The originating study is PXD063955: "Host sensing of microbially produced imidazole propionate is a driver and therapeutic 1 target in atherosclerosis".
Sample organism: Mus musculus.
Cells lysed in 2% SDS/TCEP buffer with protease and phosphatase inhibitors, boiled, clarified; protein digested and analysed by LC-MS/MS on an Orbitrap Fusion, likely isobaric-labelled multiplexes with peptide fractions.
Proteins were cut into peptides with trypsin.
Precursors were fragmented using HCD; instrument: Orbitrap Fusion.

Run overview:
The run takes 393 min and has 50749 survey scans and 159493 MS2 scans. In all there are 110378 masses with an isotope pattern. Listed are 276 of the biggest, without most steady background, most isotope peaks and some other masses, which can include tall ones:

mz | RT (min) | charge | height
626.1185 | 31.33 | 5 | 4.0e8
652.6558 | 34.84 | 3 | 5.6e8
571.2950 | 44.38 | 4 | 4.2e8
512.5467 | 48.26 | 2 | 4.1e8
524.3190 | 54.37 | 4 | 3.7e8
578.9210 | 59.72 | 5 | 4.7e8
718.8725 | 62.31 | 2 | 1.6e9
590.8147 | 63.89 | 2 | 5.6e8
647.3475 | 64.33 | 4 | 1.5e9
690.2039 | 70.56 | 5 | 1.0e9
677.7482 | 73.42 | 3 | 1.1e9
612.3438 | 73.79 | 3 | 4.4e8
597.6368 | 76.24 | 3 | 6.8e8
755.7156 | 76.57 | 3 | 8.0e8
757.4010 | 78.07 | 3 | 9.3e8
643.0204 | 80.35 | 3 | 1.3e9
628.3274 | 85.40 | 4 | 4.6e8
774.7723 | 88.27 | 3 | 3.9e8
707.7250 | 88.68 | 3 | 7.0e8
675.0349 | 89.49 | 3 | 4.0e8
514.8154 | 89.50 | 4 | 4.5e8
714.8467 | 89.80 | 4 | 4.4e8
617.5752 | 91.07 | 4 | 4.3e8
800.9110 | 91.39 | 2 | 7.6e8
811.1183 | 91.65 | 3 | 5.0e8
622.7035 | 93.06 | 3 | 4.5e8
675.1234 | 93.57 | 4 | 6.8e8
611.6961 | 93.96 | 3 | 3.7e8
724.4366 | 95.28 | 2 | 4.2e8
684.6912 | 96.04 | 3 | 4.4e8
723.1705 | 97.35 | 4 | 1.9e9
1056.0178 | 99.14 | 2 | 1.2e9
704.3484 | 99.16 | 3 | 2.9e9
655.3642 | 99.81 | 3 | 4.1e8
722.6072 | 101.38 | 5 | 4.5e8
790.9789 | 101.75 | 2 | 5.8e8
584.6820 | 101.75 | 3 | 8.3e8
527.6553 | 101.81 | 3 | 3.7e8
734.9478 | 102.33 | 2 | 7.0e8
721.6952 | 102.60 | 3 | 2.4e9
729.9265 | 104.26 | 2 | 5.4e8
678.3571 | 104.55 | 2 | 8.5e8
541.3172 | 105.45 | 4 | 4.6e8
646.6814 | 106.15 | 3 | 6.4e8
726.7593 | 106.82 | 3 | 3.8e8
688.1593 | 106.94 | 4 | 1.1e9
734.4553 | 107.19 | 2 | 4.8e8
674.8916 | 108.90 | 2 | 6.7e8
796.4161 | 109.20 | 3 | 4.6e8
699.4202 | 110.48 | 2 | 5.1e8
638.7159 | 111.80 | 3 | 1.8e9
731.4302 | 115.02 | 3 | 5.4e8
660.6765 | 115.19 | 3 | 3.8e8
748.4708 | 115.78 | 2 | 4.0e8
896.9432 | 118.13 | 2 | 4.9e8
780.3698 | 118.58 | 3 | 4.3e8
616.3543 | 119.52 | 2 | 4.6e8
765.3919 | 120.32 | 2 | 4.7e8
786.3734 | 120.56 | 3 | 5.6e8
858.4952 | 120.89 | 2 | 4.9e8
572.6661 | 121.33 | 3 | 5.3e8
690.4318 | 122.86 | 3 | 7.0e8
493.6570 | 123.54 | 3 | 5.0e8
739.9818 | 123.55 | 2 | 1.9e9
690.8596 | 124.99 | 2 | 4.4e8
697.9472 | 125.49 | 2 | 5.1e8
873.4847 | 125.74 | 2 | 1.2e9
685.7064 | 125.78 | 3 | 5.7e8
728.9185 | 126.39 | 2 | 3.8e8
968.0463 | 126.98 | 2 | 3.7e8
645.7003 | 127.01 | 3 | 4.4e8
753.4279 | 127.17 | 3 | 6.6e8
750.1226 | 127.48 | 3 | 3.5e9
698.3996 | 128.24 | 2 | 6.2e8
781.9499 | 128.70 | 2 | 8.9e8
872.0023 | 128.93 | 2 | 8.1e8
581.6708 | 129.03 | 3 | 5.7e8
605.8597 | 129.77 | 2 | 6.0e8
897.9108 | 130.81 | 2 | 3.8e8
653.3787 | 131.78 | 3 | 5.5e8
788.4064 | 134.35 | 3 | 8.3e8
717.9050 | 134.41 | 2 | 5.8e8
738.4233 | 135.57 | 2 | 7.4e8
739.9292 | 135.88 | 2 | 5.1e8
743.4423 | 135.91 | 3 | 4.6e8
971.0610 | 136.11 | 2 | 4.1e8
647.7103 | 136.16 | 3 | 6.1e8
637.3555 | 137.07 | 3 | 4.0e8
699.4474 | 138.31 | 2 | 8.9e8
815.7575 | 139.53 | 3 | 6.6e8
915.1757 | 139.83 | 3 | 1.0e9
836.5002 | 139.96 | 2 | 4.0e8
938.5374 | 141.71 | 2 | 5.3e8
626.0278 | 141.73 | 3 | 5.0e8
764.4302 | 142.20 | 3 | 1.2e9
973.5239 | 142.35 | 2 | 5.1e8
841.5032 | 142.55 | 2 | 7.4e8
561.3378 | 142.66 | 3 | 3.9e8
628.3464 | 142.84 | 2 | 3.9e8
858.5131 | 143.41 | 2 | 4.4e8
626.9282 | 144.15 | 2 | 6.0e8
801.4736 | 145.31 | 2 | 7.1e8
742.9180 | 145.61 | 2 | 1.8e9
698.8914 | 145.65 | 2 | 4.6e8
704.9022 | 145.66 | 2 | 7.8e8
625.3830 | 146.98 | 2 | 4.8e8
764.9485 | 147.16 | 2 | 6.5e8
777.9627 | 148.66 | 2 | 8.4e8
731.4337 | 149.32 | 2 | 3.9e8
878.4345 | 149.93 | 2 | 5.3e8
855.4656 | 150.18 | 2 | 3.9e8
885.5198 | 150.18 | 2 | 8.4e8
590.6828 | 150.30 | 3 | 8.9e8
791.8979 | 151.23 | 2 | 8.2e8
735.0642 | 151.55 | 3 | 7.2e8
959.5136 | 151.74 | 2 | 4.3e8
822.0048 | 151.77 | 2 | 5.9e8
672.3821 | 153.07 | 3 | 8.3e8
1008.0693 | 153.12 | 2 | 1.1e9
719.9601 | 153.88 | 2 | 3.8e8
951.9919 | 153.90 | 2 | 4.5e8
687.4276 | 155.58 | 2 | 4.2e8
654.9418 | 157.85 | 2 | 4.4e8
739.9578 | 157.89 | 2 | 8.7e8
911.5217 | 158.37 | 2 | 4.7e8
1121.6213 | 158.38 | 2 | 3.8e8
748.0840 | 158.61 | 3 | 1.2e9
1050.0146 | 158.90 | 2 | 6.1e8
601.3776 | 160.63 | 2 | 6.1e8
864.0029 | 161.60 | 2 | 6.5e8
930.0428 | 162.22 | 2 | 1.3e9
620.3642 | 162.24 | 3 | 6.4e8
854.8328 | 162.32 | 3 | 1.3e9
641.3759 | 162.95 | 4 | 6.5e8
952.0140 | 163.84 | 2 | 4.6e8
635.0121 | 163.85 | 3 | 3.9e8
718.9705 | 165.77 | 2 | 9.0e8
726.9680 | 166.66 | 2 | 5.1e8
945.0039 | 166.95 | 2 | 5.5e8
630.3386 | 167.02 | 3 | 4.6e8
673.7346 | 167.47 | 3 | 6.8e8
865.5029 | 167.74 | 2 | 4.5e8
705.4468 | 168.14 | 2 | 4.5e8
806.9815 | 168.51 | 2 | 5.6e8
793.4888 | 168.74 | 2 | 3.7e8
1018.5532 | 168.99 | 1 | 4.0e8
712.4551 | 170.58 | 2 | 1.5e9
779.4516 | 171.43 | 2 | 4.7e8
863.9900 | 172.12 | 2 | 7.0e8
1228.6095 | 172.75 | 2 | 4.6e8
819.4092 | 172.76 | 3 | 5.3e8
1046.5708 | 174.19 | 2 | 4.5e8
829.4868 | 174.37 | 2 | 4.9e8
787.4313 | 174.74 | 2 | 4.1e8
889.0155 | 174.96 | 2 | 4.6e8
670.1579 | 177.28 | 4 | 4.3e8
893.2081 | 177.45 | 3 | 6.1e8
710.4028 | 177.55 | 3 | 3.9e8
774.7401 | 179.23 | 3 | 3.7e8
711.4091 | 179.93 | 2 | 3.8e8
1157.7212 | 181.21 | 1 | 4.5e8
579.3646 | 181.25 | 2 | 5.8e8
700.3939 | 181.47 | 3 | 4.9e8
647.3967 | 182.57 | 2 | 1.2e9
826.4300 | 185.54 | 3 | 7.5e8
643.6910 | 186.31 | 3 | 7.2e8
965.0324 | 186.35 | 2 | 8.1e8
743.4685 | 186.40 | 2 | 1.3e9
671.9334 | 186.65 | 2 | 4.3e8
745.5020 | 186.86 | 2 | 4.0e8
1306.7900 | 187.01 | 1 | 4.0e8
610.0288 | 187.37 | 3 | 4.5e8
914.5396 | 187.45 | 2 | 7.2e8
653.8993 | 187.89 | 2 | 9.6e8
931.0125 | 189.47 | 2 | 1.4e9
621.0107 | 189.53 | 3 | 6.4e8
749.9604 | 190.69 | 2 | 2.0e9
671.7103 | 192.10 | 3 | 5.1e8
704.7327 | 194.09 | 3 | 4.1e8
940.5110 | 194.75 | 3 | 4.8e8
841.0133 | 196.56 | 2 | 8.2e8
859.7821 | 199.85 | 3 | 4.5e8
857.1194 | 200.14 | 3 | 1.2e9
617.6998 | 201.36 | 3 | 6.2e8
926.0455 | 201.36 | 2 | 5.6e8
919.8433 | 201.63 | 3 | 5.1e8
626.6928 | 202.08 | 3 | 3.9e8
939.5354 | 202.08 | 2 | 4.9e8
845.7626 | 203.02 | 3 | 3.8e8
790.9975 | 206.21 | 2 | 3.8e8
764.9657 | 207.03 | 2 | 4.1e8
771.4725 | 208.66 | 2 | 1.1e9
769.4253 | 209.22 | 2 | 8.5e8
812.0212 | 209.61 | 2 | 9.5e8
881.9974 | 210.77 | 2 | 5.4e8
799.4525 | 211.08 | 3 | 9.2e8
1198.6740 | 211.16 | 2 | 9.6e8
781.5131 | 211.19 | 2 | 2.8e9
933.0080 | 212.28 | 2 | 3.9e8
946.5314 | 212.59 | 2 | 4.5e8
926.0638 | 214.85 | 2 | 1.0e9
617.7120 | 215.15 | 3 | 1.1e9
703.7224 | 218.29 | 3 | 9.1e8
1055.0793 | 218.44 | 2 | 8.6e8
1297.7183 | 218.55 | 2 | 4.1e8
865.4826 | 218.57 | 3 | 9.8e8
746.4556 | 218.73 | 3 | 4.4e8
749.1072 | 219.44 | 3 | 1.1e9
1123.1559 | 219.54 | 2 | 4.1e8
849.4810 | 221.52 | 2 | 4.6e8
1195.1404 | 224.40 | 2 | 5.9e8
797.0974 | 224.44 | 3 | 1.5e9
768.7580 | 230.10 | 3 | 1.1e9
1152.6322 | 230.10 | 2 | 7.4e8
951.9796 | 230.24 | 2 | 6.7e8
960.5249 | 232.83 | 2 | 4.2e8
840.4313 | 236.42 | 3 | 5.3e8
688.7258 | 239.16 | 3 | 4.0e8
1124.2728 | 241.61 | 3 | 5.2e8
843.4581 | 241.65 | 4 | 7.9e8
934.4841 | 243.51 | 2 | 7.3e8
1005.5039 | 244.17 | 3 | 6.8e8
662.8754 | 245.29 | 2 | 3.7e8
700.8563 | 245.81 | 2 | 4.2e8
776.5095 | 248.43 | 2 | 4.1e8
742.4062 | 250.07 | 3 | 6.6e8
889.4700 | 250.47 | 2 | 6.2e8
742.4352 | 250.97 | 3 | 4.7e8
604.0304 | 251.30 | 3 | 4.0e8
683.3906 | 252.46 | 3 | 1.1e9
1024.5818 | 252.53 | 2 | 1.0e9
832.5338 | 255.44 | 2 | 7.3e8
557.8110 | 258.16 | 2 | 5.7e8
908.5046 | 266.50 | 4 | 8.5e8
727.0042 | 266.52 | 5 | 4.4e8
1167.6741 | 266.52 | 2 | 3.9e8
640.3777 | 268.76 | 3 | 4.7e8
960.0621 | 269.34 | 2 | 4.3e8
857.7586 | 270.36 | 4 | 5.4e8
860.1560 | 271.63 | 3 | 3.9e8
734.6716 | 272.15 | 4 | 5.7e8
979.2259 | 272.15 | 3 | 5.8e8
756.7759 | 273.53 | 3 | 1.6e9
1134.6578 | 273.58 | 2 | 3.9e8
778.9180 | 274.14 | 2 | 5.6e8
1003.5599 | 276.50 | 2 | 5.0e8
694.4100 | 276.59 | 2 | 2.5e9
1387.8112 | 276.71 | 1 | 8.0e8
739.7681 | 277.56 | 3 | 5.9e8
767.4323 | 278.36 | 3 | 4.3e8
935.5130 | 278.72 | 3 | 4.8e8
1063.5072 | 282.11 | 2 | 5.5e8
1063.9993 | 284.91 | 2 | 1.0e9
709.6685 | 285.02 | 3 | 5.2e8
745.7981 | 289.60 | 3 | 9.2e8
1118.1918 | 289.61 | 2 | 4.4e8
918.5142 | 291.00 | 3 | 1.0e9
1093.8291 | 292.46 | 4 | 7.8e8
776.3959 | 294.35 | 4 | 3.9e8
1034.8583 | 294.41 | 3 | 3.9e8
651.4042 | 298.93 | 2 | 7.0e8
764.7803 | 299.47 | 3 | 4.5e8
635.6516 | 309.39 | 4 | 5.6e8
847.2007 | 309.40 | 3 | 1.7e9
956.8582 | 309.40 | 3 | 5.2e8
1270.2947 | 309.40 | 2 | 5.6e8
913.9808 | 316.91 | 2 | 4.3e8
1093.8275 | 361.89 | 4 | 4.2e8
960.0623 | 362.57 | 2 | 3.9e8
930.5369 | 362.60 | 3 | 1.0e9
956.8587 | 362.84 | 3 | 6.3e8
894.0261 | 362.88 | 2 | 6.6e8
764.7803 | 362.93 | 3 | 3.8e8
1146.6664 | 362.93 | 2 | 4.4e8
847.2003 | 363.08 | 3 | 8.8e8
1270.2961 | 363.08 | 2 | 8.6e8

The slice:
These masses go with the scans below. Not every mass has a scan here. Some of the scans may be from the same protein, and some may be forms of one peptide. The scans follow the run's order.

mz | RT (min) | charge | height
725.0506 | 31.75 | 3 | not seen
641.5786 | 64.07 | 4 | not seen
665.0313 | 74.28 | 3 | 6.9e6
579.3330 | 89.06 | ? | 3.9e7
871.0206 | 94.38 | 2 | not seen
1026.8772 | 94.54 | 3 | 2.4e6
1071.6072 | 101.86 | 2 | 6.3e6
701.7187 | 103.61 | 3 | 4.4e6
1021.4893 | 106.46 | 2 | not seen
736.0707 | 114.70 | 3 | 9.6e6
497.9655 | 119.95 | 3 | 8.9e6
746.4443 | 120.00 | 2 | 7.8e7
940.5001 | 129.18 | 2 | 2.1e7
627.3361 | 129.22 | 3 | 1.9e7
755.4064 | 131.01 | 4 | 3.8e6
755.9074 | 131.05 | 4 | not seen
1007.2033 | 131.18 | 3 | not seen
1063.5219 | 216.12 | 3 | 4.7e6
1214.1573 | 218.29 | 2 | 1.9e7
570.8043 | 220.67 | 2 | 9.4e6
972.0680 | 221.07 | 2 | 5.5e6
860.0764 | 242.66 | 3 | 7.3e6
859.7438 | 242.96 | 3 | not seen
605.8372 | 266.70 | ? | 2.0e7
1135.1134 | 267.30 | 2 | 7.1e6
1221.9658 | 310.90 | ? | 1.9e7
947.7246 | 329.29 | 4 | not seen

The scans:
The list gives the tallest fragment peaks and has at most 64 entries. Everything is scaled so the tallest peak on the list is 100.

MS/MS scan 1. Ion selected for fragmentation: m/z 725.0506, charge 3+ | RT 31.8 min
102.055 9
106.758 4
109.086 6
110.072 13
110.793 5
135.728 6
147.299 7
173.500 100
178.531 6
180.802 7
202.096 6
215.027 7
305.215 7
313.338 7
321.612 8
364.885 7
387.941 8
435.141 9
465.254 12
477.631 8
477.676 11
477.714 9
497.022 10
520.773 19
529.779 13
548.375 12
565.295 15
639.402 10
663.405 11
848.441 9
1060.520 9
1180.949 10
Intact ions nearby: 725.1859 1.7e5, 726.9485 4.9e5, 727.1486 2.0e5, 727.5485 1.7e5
Marked peaks:
imm E	102.055
imm H	110.072
tag ion	305.215
b6^2+	465.254
b7-H2O^2+	520.773
b7^2+	529.779
b8^2+	565.295
y3	639.402
Leading candidate: [TMTpro]-ESAVHTEAYQNTSK[TMTpro]
Match confidence: 60%
Also possible: none in contention
From: Ribosome quality control complex subunit NEMF (Nemf, Q8CCP0), if the peptide is right

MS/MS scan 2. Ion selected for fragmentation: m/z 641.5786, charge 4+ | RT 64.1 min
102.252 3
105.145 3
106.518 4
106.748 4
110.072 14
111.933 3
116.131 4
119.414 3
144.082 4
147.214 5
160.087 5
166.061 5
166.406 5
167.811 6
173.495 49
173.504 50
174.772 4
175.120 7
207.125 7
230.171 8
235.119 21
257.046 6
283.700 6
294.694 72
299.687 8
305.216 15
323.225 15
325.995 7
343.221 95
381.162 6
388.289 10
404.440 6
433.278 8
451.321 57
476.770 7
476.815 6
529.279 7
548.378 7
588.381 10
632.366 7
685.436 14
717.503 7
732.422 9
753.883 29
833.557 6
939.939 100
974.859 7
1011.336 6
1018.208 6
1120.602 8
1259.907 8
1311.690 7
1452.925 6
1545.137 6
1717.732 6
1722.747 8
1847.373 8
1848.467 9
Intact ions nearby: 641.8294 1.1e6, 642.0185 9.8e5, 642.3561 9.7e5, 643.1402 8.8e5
Marked peaks:
imm H	110.072
internal-PH-CO	207.125
internal-PH	235.119
y2^2+	294.694
tag ion	305.216
y3^2+	343.221
b1	433.278
y1	451.321
y6^2+	529.279
y2	588.381
y3	685.436
b4	732.422
b10^2+	753.883
b13^2+	939.939
Leading candidate: [TMTpro]-QLGELC[Carbamidomethyl]TERDPC[Carbamidomethyl]DPHK[TMTpro]
Match confidence: 90%
Also possible: none in contention
From: CCN family member 2 (Ccn2, P29268)

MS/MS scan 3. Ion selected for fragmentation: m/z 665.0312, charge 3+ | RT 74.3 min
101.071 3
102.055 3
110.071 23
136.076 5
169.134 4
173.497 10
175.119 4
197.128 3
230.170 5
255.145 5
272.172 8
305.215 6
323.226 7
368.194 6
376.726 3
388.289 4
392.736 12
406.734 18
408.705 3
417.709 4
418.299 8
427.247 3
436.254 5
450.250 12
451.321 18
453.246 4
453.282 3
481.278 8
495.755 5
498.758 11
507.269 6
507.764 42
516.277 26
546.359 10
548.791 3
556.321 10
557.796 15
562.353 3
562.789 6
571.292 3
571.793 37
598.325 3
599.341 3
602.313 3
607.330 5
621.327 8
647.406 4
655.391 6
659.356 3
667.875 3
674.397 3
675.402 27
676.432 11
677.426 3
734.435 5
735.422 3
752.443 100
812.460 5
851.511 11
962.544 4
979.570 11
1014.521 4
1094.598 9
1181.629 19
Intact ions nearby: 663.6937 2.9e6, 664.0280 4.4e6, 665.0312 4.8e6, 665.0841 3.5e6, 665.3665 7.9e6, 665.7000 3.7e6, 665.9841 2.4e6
Marked peaks:
imm Q	101.071
imm E	102.055
imm H	110.071
internal-VP-CO	169.134
y1	175.119
internal-VP	197.128
y2-NH3	255.145
y2	272.172
tag ion	305.215
internal-PVGN	368.194
y7^2+	376.726
b4^2+	406.734
b1	418.299
b5^2+	450.250
internal-PVGNI	481.278
b6-H2O^2+	498.758
b6^2+	507.764
b2	546.359
y5	556.321
b7-H2O^2+	562.789
b7^2+	571.793
b8^2+	621.327
a3	647.406
y6	655.391
precursor-NH3^3+	659.356
b3	675.402
y7-NH3	735.422
y7	752.443
b4	812.460
y8	851.511
y9-NH3	962.544
y9	979.570
b6	1014.521
y10	1094.598
y11	1181.629
Leading candidate: [TMTpro]-IQEHSDQVPVGNIPR
Match confidence: 99%
Also possible: none in contention
From: DNA replication licensing factor MCM7 (Mcm7, Q61881)

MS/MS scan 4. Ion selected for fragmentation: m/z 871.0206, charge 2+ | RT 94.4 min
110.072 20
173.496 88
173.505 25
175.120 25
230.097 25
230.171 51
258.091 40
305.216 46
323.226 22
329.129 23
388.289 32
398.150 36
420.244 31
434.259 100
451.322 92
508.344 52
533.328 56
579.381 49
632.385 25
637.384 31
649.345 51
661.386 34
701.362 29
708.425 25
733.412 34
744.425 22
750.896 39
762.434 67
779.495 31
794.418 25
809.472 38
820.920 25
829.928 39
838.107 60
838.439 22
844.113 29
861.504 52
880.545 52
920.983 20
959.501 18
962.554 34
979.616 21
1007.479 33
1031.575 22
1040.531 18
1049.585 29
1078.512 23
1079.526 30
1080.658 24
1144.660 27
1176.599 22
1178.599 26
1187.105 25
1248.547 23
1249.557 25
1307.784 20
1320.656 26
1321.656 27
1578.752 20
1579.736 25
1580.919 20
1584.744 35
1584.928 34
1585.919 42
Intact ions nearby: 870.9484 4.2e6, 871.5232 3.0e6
Marked peaks:
tag ion	305.216
b1	434.259
y1	451.322
b2	533.328
y2	579.381
b3	661.386
b4-H2O	744.425
b4	762.434
y4	779.495
b5	861.504
y5	880.545
b6	962.554
y6	979.616
b7-H2O	1031.575
b7	1049.585
y7	1080.658
b8-H2O	1144.660
y9	1307.784
Leading candidate: [TMTpro]-EVQTVTSIQK[TMTpro]
Match confidence: 99%
Also possible: none in contention
From: Ribosome quality control complex subunit NEMF (Nemf, Q8CCP0)

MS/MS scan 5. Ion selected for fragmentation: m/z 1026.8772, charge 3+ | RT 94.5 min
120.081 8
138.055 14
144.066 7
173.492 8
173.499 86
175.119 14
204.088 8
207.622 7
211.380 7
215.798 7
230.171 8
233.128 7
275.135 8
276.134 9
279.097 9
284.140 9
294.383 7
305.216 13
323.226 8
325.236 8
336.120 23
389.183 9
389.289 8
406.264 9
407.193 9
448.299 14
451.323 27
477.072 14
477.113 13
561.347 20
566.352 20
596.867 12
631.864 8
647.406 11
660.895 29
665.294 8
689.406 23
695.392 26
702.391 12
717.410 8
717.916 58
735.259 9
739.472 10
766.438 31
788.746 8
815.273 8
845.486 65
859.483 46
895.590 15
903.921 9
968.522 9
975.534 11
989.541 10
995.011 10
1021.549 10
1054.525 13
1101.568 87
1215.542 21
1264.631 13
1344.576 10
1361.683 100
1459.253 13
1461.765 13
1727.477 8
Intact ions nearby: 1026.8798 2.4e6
Marked peaks:
y1	175.119
internal-PW	284.140
tag ion	305.216
b1	406.264
b3^2+	448.299
b5^2+	561.347
b6^2+	596.867
b7^2+	660.895
b8^2+	689.406
y6	702.391
b9^2+	717.916
b10^2+	766.438
b11^2+	859.483
b3	895.590
b13^2+	989.541
y10	1101.568
y11	1264.631
y12	1361.683
Leading candidate: [TMTpro]-TGK[TMTpro]PEAQGGPWPYPSSQTQQAVR
Match confidence: 99%
Also possible: none in contention
From: Disabled homolog 2 (Dab2, P98078)

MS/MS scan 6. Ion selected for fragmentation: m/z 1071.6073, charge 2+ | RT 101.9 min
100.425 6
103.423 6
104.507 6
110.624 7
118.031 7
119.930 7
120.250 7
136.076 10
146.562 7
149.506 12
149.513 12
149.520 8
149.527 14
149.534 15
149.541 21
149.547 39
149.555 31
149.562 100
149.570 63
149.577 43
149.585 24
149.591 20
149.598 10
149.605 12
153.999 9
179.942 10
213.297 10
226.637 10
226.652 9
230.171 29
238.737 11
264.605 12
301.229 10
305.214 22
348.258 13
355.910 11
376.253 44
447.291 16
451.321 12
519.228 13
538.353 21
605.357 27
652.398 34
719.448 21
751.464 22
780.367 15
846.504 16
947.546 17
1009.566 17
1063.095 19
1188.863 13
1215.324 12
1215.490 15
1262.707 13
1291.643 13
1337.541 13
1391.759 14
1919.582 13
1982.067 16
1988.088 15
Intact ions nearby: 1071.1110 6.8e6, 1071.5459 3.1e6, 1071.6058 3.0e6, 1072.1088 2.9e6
Marked peaks: nothing assigned
Leading candidate: none found

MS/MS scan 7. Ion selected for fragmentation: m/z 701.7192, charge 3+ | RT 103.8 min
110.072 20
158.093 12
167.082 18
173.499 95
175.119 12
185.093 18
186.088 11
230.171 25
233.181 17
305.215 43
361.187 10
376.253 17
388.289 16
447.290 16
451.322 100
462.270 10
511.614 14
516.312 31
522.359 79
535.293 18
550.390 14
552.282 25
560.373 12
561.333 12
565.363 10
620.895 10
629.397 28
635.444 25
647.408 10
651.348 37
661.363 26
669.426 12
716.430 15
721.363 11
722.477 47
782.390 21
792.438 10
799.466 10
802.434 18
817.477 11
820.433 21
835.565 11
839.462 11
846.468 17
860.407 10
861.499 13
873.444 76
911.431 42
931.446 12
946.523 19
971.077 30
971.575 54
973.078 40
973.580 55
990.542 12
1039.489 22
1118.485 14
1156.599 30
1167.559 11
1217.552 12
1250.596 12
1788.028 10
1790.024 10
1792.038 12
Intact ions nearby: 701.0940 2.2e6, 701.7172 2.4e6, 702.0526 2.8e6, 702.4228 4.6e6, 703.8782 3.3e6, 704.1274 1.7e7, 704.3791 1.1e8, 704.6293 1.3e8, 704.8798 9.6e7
Marked peaks:
imm H	110.072
tag ion	305.215
y1	451.322
y2	522.359
b5	552.282
y3	635.444
b6	651.348
y4	722.477
b7	782.390
y5	835.565
b8	911.431
b9	1039.489
b10	1167.559
b11-H2O	1250.596
Leading candidate: TAIHEVMEQQTISIAK[TMTpro]
Match confidence: 99%
Also possible: none in contention
From: DNA replication licensing factor MCM7 (Mcm7, Q61881)

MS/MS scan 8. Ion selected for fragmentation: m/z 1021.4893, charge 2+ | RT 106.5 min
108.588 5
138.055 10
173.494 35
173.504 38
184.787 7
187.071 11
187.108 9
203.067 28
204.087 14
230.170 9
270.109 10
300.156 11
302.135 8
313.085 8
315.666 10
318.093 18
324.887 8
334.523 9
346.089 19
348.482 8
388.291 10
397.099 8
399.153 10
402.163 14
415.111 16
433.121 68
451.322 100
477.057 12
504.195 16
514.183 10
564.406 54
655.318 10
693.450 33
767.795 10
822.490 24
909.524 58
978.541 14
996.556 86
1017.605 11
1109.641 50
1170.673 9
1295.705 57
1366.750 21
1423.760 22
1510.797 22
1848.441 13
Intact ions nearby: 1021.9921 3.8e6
Marked peaks:
internal-GE	187.071
internal-VS	187.108
b2	203.067
internal-GEL	300.156
internal-DVS	302.135
b3	318.093
internal-DDD	346.089
b4-H2O	415.111
b4	433.121
y1	451.322
b5-H2O	514.183
y2	564.406
y3	693.450
y4	822.490
y5	909.524
y6-H2O	978.541
y6	996.556
y7	1109.641
y9	1295.705
y10	1366.750
y11	1423.760
y12	1510.797
Leading candidate: SDDDVSGAGELSSEELK[TMTpro]
Match confidence: 99%
Also possible: none in contention
From: DNA replication licensing factor MCM7 (Mcm7, Q61881)

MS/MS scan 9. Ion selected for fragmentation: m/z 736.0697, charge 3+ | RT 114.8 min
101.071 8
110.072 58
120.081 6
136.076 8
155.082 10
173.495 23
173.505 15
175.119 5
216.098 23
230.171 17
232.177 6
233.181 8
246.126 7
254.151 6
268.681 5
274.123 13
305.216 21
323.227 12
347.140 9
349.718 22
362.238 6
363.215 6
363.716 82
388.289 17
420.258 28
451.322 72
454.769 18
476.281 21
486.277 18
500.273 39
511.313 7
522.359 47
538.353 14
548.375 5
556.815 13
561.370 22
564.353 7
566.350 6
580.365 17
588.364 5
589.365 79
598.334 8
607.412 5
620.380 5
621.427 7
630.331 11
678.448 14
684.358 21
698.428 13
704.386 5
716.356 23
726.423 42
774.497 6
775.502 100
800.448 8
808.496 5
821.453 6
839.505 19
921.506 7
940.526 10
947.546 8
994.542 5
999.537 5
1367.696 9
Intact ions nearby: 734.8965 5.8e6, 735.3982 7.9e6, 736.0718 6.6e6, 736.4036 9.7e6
Marked peaks:
imm H	110.072
internal-PG	155.082
internal-IC[Carbamidomethyl]-CO	246.126
internal-PGV	254.151
internal-IC[Carbamidomethyl]	274.123
tag ion	305.216
b1	362.238
b4^2+	363.716
b5^2+	420.258
y1	451.322
b2	476.281
b6^2+	500.273
y2	522.359
b7^2+	556.815
a3	561.370
b3	589.365
y3	621.427
b8^2+	630.331
y4	678.448
y10^2+	684.358
a4	698.428
b10^2+	716.356
b4	726.423
y5	775.502
b5	839.505
y7	947.546
b6	999.537
y10	1367.696
Leading candidate: [TMTpro]-GNIHIC[Carbamidomethyl]LM[Oxidation]GDPGVAK[TMTpro]
Match confidence: 99%
Also possible: none in contention
From: DNA replication licensing factor MCM7 (Mcm7, Q61881)

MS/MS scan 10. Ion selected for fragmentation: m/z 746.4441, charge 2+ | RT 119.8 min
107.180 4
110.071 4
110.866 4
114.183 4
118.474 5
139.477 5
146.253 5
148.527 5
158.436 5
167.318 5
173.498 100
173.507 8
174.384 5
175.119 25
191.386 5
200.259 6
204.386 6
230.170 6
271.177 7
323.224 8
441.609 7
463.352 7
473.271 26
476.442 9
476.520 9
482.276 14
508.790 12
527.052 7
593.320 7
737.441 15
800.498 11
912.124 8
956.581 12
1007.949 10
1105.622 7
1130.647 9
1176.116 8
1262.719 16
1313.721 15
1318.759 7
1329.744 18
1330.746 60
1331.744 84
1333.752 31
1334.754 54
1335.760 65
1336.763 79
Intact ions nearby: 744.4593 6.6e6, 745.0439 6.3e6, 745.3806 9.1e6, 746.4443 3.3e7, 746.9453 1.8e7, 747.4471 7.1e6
Marked peaks:
y1	175.119
y2-NH3	271.177
b4	593.320
precursor-H2O^2+	737.441
y8	800.498
y10	956.581
b10	1105.622
y12	1130.647
Leading candidate: [TMTpro]-GSSGVGLTAAVLR
Match confidence: 90%
Also possible: none in contention
From: DNA replication licensing factor MCM7 (Mcm7, Q61881)

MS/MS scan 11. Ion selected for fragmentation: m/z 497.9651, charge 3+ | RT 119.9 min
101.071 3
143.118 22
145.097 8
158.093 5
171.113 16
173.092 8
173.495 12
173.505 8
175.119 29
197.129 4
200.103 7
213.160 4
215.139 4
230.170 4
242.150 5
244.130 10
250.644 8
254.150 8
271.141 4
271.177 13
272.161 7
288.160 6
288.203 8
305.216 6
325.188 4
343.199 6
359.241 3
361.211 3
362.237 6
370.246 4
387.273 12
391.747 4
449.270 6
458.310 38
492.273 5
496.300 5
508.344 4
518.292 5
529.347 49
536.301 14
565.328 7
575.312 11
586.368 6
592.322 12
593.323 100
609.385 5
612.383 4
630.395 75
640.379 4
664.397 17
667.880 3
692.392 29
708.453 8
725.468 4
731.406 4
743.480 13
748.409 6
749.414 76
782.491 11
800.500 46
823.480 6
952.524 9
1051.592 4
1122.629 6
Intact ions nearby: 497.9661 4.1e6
Same neutral mass as scan 10, in a different charge state and at about the same time. Shared peaks include scan 10's b4, y1 and y8.
Marked peaks:
internal-GL-CO	143.118
internal-TA-CO	145.097
y1-NH3	158.093
internal-GL	171.113
internal-TA	173.092
y1	175.119
internal-LT-H2O	197.129
internal-VL	213.160
internal-LT	215.139
internal-AAV	242.150
internal-SGV	244.130
internal-GLT-H2O	254.150
y2-NH3	271.177
internal-GLT	272.161
y2	288.203
tag ion	305.216
internal-GLTA	343.199
b1	362.237
y3-NH3	370.246
y3	387.273
y8-H2O^2+	391.747
b2	449.270
y4	458.310
b3-H2O	518.292
y5	529.347
b3	536.301
a4	565.328
b4-H2O	575.312
b4	593.323
y6-H2O	612.383
y6	630.395
a5	664.397
b5	692.392
y7-H2O	725.468
b6-H2O	731.406
y7	743.480
b6	749.414
y8-H2O	782.491
y8	800.500
Leading candidate: [TMTpro]-GSSGVGLTAAVLR
Match confidence: 99%
Also possible: none in contention
From: DNA replication licensing factor MCM7 (Mcm7, Q61881)

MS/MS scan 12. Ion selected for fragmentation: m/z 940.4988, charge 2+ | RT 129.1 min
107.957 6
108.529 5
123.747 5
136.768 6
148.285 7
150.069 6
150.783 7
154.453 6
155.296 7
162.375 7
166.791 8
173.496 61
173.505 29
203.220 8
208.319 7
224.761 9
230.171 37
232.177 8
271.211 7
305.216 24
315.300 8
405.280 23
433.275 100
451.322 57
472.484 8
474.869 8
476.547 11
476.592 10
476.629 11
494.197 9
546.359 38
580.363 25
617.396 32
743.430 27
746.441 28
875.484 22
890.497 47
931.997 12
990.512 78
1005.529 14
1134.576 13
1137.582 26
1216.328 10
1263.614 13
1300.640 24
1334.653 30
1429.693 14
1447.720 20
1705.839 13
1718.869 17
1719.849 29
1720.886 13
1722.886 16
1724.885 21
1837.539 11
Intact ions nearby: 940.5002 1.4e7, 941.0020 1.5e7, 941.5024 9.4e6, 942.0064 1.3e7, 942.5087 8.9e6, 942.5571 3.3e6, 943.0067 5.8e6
Marked peaks:
tag ion	305.216
a1	405.280
b1	433.275
y1	451.322
b2	546.359
y2	580.363
b3	617.396
y3	743.430
b4	746.441
b5	875.484
y4	890.497
precursor-NH3^2+	931.997
b6	990.512
y5	1005.529
y6	1134.576
b7	1137.582
y7	1263.614
b8	1300.640
y8	1334.653
b9	1429.693
y9	1447.720
Leading candidate: [TMTpro]-QIAEEDFYEK[TMTpro]
Match confidence: 99%
Also possible: none in contention
From: DNA replication licensing factor MCM7 (Mcm7, Q61881)

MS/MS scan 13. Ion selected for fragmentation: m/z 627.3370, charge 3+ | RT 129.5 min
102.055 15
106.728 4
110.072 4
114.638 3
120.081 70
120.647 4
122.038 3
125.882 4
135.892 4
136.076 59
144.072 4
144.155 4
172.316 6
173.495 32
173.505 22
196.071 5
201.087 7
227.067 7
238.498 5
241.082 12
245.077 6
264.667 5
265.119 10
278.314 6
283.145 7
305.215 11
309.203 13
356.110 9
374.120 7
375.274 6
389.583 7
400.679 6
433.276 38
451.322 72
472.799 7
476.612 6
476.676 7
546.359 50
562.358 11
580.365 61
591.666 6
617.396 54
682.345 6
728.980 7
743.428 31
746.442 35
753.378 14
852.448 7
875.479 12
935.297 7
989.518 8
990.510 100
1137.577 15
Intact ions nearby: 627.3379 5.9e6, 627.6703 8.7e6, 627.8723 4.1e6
The same neutral mass as scan 12, at another charge and at about the same time. The peaks in common include that scan's b3, b4, b5, b6, b7, y1, y2 and y3.
Marked peaks:
imm E	102.055
imm F	120.081
imm Y	136.076
internal-AE	201.087
internal-ED-H2O	227.067
internal-ED	245.077
tag ion	305.215
internal-EED-H2O	356.110
internal-EED	374.120
b1	433.276
y1	451.322
b2	546.359
y2-H2O	562.358
y2	580.365
b3	617.396
y3	743.428
b4	746.442
b5	875.479
b6	990.510
b7	1137.577
Leading candidate: [TMTpro]-QIAEEDFYEK[TMTpro]
Match confidence: 99%
Also possible: none in contention
From: DNA replication licensing factor MCM7 (Mcm7, Q61881)

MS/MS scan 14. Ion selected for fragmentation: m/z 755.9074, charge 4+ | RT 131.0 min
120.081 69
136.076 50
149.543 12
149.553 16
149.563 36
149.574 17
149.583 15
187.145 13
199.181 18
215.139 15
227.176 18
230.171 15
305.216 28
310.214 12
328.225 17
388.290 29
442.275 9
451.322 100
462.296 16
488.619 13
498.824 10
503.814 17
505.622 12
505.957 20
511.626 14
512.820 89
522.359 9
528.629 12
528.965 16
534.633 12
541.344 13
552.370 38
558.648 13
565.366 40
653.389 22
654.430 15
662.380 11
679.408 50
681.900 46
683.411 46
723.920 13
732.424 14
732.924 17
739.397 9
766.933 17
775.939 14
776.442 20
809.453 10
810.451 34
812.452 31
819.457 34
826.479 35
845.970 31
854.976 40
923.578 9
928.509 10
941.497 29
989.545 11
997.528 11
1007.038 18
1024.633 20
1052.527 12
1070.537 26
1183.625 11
Marked peaks:
imm F	120.081
imm Y	136.076
tag ion	305.216
y1	451.322
b3^2+	462.296
b4-H2O^2+	503.814
b4^2+	512.820
y2	565.366
b7^2+	653.389
y3-NH3	662.380
y3	679.408
b8^2+	681.900
b9^2+	732.424
b9^2+ isotope	732.924
b10-H2O^2+	766.933
b10^2+	775.939
b10^2+ isotope	776.442
y4-NH3	809.453
b11-H2O^2+	810.451
b11^2+	819.457
y4	826.479
b12-H2O^2+	845.970
b12^2+	854.976
b3	923.578
b13^2+	928.509
y5	989.545
b15-NH3^2+	1007.038
b4	1024.633
Leading candidate: [TMTpro]-K[TMTpro]GETPPSGTSSAFSSYFNNK[TMTpro] as its M+2 isotope
Match confidence: 99%
Also possible: none in contention
From: Disabled homolog 2 (Dab2, P98078)

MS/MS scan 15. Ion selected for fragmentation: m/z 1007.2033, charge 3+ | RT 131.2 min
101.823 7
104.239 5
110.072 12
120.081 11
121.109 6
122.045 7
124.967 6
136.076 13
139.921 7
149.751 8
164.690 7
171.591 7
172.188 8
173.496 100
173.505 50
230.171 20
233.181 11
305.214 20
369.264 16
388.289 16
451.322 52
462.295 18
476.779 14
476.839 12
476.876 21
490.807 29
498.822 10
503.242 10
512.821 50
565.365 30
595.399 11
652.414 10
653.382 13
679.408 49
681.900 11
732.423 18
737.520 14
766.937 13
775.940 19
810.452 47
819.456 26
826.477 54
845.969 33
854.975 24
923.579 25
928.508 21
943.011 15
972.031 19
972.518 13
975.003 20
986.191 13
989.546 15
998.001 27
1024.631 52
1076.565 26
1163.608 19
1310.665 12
Marked peaks:
imm F	120.081
imm Y	136.076
tag ion	305.214
b1^2+	369.264
y1	451.322
b3^2+	462.295
b4^2+	512.821
y2	565.365
y3	679.408
b8^2+	681.900
b9^2+	732.423
b1	737.520
b10-H2O^2+	766.937
b10^2+	775.940
b11-H2O^2+	810.452
b11^2+	819.456
y4	826.477
b12-H2O^2+	845.969
b12^2+	854.975
b3	923.579
b13^2+	928.508
b14^2+	972.031
y5-NH3	972.518
y5	989.546
y16^2+	998.001
b4	1024.631
y6	1076.565
y7	1163.608
y8	1310.665
Leading candidate: [TMTpro]-K[TMTpro]GETPPSGTSSAFSSYFNNK[TMTpro] as its M+1 isotope
Match confidence: 99%
Also possible: none in contention
From: Disabled homolog 2 (Dab2, P98078)

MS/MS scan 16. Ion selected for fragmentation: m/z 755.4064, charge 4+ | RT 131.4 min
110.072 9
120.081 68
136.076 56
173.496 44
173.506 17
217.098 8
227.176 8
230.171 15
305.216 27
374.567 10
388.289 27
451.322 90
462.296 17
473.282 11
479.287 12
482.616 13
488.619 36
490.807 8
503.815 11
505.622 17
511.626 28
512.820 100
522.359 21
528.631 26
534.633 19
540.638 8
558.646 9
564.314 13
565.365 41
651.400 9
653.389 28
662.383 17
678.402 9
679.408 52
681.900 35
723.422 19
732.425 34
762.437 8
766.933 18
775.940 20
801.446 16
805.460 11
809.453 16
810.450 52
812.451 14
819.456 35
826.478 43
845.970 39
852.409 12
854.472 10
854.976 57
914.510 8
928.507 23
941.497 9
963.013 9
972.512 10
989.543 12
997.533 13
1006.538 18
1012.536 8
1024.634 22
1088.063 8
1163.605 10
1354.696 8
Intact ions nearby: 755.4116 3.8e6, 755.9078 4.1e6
Marked peaks:
imm F	120.081
imm Y	136.076
tag ion	305.216
y1	451.322
b3^2+	462.296
b4-H2O^2+	503.815
b4^2+	512.820
y2	565.365
b7^2+	653.389
y3-NH3	662.383
y3	679.408
b8^2+	681.900
b9-H2O^2+	723.422
b9^2+	732.425
b10-H2O^2+	766.933
b10^2+	775.940
y4-NH3	809.453
b11-H2O^2+	810.450
b11^2+	819.456
y4	826.478
b12-H2O^2+	845.970
b12^2+	854.976
b13^2+	928.507
b14-H2O^2+	963.013
y5-NH3	972.512
y5	989.543
b15-H2O^2+	1006.538
b4	1024.634
b16-H2O^2+	1088.063
y7	1163.605
Leading candidate: [TMTpro]-K[TMTpro]GETPPSGTSSAFSSYFNNK[TMTpro]
Match confidence: 99%
Also possible: none in contention
From: Disabled homolog 2 (Dab2, P98078)

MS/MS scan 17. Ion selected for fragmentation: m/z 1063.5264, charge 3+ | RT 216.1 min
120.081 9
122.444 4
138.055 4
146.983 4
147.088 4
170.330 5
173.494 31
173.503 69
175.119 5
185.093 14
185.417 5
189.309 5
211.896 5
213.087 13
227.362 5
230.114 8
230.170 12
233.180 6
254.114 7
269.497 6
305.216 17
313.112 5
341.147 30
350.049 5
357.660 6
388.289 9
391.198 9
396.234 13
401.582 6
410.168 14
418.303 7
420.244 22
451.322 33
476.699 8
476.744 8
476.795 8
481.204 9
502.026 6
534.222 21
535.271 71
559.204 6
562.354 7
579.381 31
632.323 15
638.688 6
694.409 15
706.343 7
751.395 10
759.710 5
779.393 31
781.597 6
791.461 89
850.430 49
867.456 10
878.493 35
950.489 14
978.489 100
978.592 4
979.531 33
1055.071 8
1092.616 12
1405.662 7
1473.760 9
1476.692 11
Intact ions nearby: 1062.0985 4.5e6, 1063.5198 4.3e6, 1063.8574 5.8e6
Marked peaks:
imm F	120.081
internal-PS	185.093
internal-DP	213.087
tag ion	305.216
internal-QPD	341.147
y4^2+	396.234
b1	420.244
y1	451.322
internal-PSSFD	534.222
b2	535.271
y2-NH3	562.354
y2	579.381
b3	632.323
y3	694.409
a4	751.395
b4	779.393
y4	791.461
b5	850.430
y5	878.493
a6	950.489
b6	978.489
y7	1092.616
b10	1405.662
b11	1476.692
Leading candidate: [TMTpro]-DDPFAQPDQSAPSSFDSLTSPDQK[TMTpro]
Match confidence: 99%
Also possible: none in contention
From: Disabled homolog 2 (Dab2, P98078)

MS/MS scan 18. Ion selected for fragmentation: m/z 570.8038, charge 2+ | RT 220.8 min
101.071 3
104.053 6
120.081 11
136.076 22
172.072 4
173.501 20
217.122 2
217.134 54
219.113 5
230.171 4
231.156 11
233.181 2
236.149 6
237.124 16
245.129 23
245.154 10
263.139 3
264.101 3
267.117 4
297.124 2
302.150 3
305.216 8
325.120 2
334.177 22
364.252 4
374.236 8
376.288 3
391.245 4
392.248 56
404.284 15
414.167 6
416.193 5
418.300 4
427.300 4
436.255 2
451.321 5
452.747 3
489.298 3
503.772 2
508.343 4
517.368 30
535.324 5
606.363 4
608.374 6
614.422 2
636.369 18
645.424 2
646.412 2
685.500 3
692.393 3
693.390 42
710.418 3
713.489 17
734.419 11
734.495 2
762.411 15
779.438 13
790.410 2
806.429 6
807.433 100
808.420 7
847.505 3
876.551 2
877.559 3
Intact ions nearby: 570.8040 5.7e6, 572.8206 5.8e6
Marked peaks:
imm F	120.081
internal-GN	172.072
internal-PF-CO	217.134
y2-H2O	219.113
y2	237.124
internal-PF	245.129
internal-PFG	302.150
tag ion	305.216
y3	334.177
a1	364.252
b1	392.248
internal-PFGN	416.193
b2	489.298
a3	608.374
b3	636.369
b4	693.390
a5	779.438
b5-NH3	790.410
b5	807.433
Leading candidate: [TMTpro]-SPFGNPFA
Match confidence: 99%
Also possible: none in contention
From: Disabled homolog 2 (Dab2, P98078)

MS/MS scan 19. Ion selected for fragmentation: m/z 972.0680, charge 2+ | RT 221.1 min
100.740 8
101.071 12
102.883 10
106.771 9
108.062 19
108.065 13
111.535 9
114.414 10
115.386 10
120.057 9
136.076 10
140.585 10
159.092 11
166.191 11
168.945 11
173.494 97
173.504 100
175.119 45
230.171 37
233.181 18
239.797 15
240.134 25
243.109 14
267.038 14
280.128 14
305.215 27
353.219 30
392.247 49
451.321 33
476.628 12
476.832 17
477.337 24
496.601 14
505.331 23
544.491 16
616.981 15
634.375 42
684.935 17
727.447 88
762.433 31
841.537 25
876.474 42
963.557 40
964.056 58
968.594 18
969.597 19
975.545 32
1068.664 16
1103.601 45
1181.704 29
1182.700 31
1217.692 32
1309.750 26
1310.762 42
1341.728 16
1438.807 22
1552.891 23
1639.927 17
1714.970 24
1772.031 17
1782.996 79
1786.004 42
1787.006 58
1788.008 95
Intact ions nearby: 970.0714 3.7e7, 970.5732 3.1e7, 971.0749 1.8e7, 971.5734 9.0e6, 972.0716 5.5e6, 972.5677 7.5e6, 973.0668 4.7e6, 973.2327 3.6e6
Marked peaks:
imm Q	101.071
y1	175.119
internal-PAA	240.134
tag ion	305.215
internal-LPAA	353.219
b1	392.247
a2	477.337
b2	505.331
b3	634.375
y7	727.447
b4	762.433
b5	876.474
precursor-NH3^2+	963.557
precursor-NH3^2+ isotope	964.056
y9	968.594
y9 isotope	969.597
b6	975.545
b7	1103.601
y11	1181.704
y11 isotope	1182.700
y12	1309.750
y12 isotope	1310.762
y13	1438.807
Leading candidate: [TMTpro]-SLEQNVQLPAALLSR
Match confidence: 99%
Also possible: none in contention
From: DNA replication licensing factor MCM7 (Mcm7, Q61881)

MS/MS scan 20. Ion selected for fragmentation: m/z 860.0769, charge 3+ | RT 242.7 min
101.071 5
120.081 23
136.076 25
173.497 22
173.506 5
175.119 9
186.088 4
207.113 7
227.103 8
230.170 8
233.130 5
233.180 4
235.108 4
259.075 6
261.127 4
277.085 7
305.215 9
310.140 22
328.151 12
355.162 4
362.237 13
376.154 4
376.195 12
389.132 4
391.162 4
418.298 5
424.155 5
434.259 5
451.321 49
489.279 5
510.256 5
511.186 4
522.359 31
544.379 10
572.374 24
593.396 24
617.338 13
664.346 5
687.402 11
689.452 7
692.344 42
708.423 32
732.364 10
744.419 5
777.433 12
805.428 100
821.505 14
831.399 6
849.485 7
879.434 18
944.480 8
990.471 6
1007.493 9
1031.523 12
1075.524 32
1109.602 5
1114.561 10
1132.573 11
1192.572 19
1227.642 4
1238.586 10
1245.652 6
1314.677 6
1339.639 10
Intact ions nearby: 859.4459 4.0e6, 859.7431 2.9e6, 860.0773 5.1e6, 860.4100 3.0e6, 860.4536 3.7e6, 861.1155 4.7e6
Marked peaks:
imm Q	101.071
imm F	120.081
imm Y	136.076
y1	175.119
tag ion	305.215
b1	362.237
y3	376.195
internal-N[Deamidated]GDT	389.132
internal-QFD	391.162
y4	489.279
a3	544.379
b3	572.374
y5	617.338
b4	687.402
y6	732.364
b5	744.419
y7	879.434
y8-NH3	990.471
y8	1007.493
b8	1075.524
y10	1192.572
b9	1238.586
y11	1339.639
Leading candidate: [TMTpro]-GPLN[Deamidated]GDTDYFGQQFDQLSNR as its M+1 isotope
Match confidence: 90%
Also possible: none in contention
From: Disabled homolog 2 (Dab2, P98078)

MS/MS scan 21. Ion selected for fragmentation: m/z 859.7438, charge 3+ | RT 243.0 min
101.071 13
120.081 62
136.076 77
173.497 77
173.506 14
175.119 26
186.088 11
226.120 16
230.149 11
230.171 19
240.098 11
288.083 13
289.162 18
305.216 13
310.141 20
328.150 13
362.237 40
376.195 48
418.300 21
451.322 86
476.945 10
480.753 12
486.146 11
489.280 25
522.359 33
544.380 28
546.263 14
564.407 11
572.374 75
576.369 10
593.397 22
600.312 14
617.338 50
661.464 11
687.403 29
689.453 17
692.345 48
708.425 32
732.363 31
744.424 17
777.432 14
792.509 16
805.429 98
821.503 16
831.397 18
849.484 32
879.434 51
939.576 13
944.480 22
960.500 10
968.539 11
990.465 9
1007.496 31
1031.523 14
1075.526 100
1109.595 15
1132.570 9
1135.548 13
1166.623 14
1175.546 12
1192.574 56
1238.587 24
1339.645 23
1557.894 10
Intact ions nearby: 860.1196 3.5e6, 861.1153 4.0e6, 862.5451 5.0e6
Marked peaks:
imm Q	101.071
imm F	120.081
imm Y	136.076
y1	175.119
internal-GQ	186.088
internal-N[Deamidated]GD	288.083
y2	289.162
tag ion	305.216
b1	362.237
y3	376.195
y4	489.280
a3	544.380
b3	572.374
y5-NH3	600.312
y5	617.338
b4	687.403
y6	732.363
b5	744.424
y7	879.434
b7	960.500
y8-NH3	990.465
y8	1007.496
b8	1075.526
y9	1135.548
y10-NH3	1175.546
y10	1192.574
b9	1238.587
y11	1339.645
Leading candidate: [TMTpro]-GPLN[Deamidated]GDTDYFGQQFDQLSNR
Match confidence: 99%
Also possible: none in contention
From: Disabled homolog 2 (Dab2, P98078)

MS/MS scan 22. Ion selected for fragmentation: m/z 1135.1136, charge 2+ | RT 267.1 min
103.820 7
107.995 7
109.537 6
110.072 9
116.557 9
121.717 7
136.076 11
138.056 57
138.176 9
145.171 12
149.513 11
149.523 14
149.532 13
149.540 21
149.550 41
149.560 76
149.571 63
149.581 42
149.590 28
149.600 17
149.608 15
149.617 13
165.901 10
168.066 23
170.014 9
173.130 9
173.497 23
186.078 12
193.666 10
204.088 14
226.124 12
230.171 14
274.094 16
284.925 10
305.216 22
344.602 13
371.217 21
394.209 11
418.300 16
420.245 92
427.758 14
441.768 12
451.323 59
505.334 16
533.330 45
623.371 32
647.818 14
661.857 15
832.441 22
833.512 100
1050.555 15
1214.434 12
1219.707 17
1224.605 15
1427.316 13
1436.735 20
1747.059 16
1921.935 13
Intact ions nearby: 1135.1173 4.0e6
Marked peaks:
tag ion	305.216
b1	420.245
y1	451.323
a2	505.334
b2	533.330
y3	623.371
b5	832.441
y5	833.512
b7	1050.555
b11	1436.735
Leading candidate: [TMTpro]-DIPSDAFTGLDPLGDK[TMTpro]
Match confidence: 90%
Also possible: none in contention
From: Disabled homolog 2 (Dab2, P98078)

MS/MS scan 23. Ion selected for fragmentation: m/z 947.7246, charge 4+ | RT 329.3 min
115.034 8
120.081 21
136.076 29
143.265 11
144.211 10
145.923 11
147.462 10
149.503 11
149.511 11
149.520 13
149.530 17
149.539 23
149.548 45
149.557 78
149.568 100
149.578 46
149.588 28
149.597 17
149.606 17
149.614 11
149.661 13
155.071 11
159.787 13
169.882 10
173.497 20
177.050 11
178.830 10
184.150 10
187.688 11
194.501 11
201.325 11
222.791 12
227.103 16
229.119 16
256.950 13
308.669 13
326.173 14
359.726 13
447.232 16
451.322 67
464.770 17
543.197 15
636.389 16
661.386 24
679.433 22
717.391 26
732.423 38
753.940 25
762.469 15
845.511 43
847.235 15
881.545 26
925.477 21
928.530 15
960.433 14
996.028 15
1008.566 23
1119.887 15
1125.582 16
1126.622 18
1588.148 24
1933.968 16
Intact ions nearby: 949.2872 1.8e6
Marked peaks:
imm Y	136.076
y1	451.322
y3	636.389
b3	661.386
b4	732.423
b5	845.511
y5	925.477
b6	1008.566
y7	1125.582
Leading candidate: [TMTpro]-EQVALYVDLDDIAEDDPELVDSIC[Carbamidomethyl]ENAK[TMTpro] as its M+1 isotope
Match confidence: 90%
Also possible: none in contention
From: DNA replication licensing factor MCM7 (Mcm7, Q61881)

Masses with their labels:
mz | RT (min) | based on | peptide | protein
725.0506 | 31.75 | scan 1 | [TMTpro]-ESAVHTEAYQNTSK[TMTpro] (uncertain) | Nemf, if the peptide is right
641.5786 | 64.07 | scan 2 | [TMTpro]-QLGELC[Carbamidomethyl]TERDPC[Carbamidomethyl]DPHK[TMTpro] | Ccn2
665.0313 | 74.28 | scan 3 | [TMTpro]-IQEHSDQVPVGNIPR | Mcm7
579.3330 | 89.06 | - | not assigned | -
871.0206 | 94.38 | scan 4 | [TMTpro]-EVQTVTSIQK[TMTpro] | Nemf
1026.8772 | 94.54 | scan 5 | [TMTpro]-TGK[TMTpro]PEAQGGPWPYPSSQTQQAVR | Dab2
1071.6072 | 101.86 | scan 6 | not assigned | -
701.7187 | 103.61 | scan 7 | TAIHEVMEQQTISIAK[TMTpro] | Mcm7
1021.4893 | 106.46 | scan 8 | SDDDVSGAGELSSEELK[TMTpro] | Mcm7
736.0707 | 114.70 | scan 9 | [TMTpro]-GNIHIC[Carbamidomethyl]LM[Oxidation]GDPGVAK[TMTpro] | Mcm7
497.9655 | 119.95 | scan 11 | [TMTpro]-GSSGVGLTAAVLR | Mcm7
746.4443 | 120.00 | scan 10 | [TMTpro]-GSSGVGLTAAVLR | Mcm7
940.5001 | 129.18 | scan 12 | [TMTpro]-QIAEEDFYEK[TMTpro] | Mcm7
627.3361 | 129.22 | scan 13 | [TMTpro]-QIAEEDFYEK[TMTpro] | Mcm7
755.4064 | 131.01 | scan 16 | [TMTpro]-K[TMTpro]GETPPSGTSSAFSSYFNNK[TMTpro] | Dab2
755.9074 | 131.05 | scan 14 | [TMTpro]-K[TMTpro]GETPPSGTSSAFSSYFNNK[TMTpro] as its M+2 isotope | Dab2
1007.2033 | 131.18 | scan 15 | [TMTpro]-K[TMTpro]GETPPSGTSSAFSSYFNNK[TMTpro] as its M+1 isotope | Dab2
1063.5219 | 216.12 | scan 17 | [TMTpro]-DDPFAQPDQSAPSSFDSLTSPDQK[TMTpro] | Dab2
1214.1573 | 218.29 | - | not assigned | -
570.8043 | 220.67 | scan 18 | [TMTpro]-SPFGNPFA | Dab2
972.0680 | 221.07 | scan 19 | [TMTpro]-SLEQNVQLPAALLSR | Mcm7
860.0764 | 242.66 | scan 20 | [TMTpro]-GPLN[Deamidated]GDTDYFGQQFDQLSNR as its M+1 isotope | Dab2
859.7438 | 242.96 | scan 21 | [TMTpro]-GPLN[Deamidated]GDTDYFGQQFDQLSNR | Dab2
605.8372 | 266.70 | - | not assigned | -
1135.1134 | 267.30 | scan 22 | [TMTpro]-DIPSDAFTGLDPLGDK[TMTpro] | Dab2
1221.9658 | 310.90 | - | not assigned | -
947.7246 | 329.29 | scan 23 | [TMTpro]-EQVALYVDLDDIAEDDPELVDSIC[Carbamidomethyl]ENAK[TMTpro] as its M+1 isotope | Mcm7

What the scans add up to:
- Scans 3, 7, 8, 9, 10, 11, 12, 13, 19 and 23: 8 peptides of DNA replication licensing factor MCM7 (Mcm7, Q61881). These scans cover residues 44-71, 237-251, 309-335, 373-387, 408-420, 456-471 and 500-514 of its 719 residues.
- Scans 5, 14, 15, 16, 17, 18, 20, 21 and 22: 6 peptides of Disabled homolog 2 (Dab2, P98078). These scans cover residues 297-320, 334-376, 629-644, 668-687 and 759-766 of its 766 residues.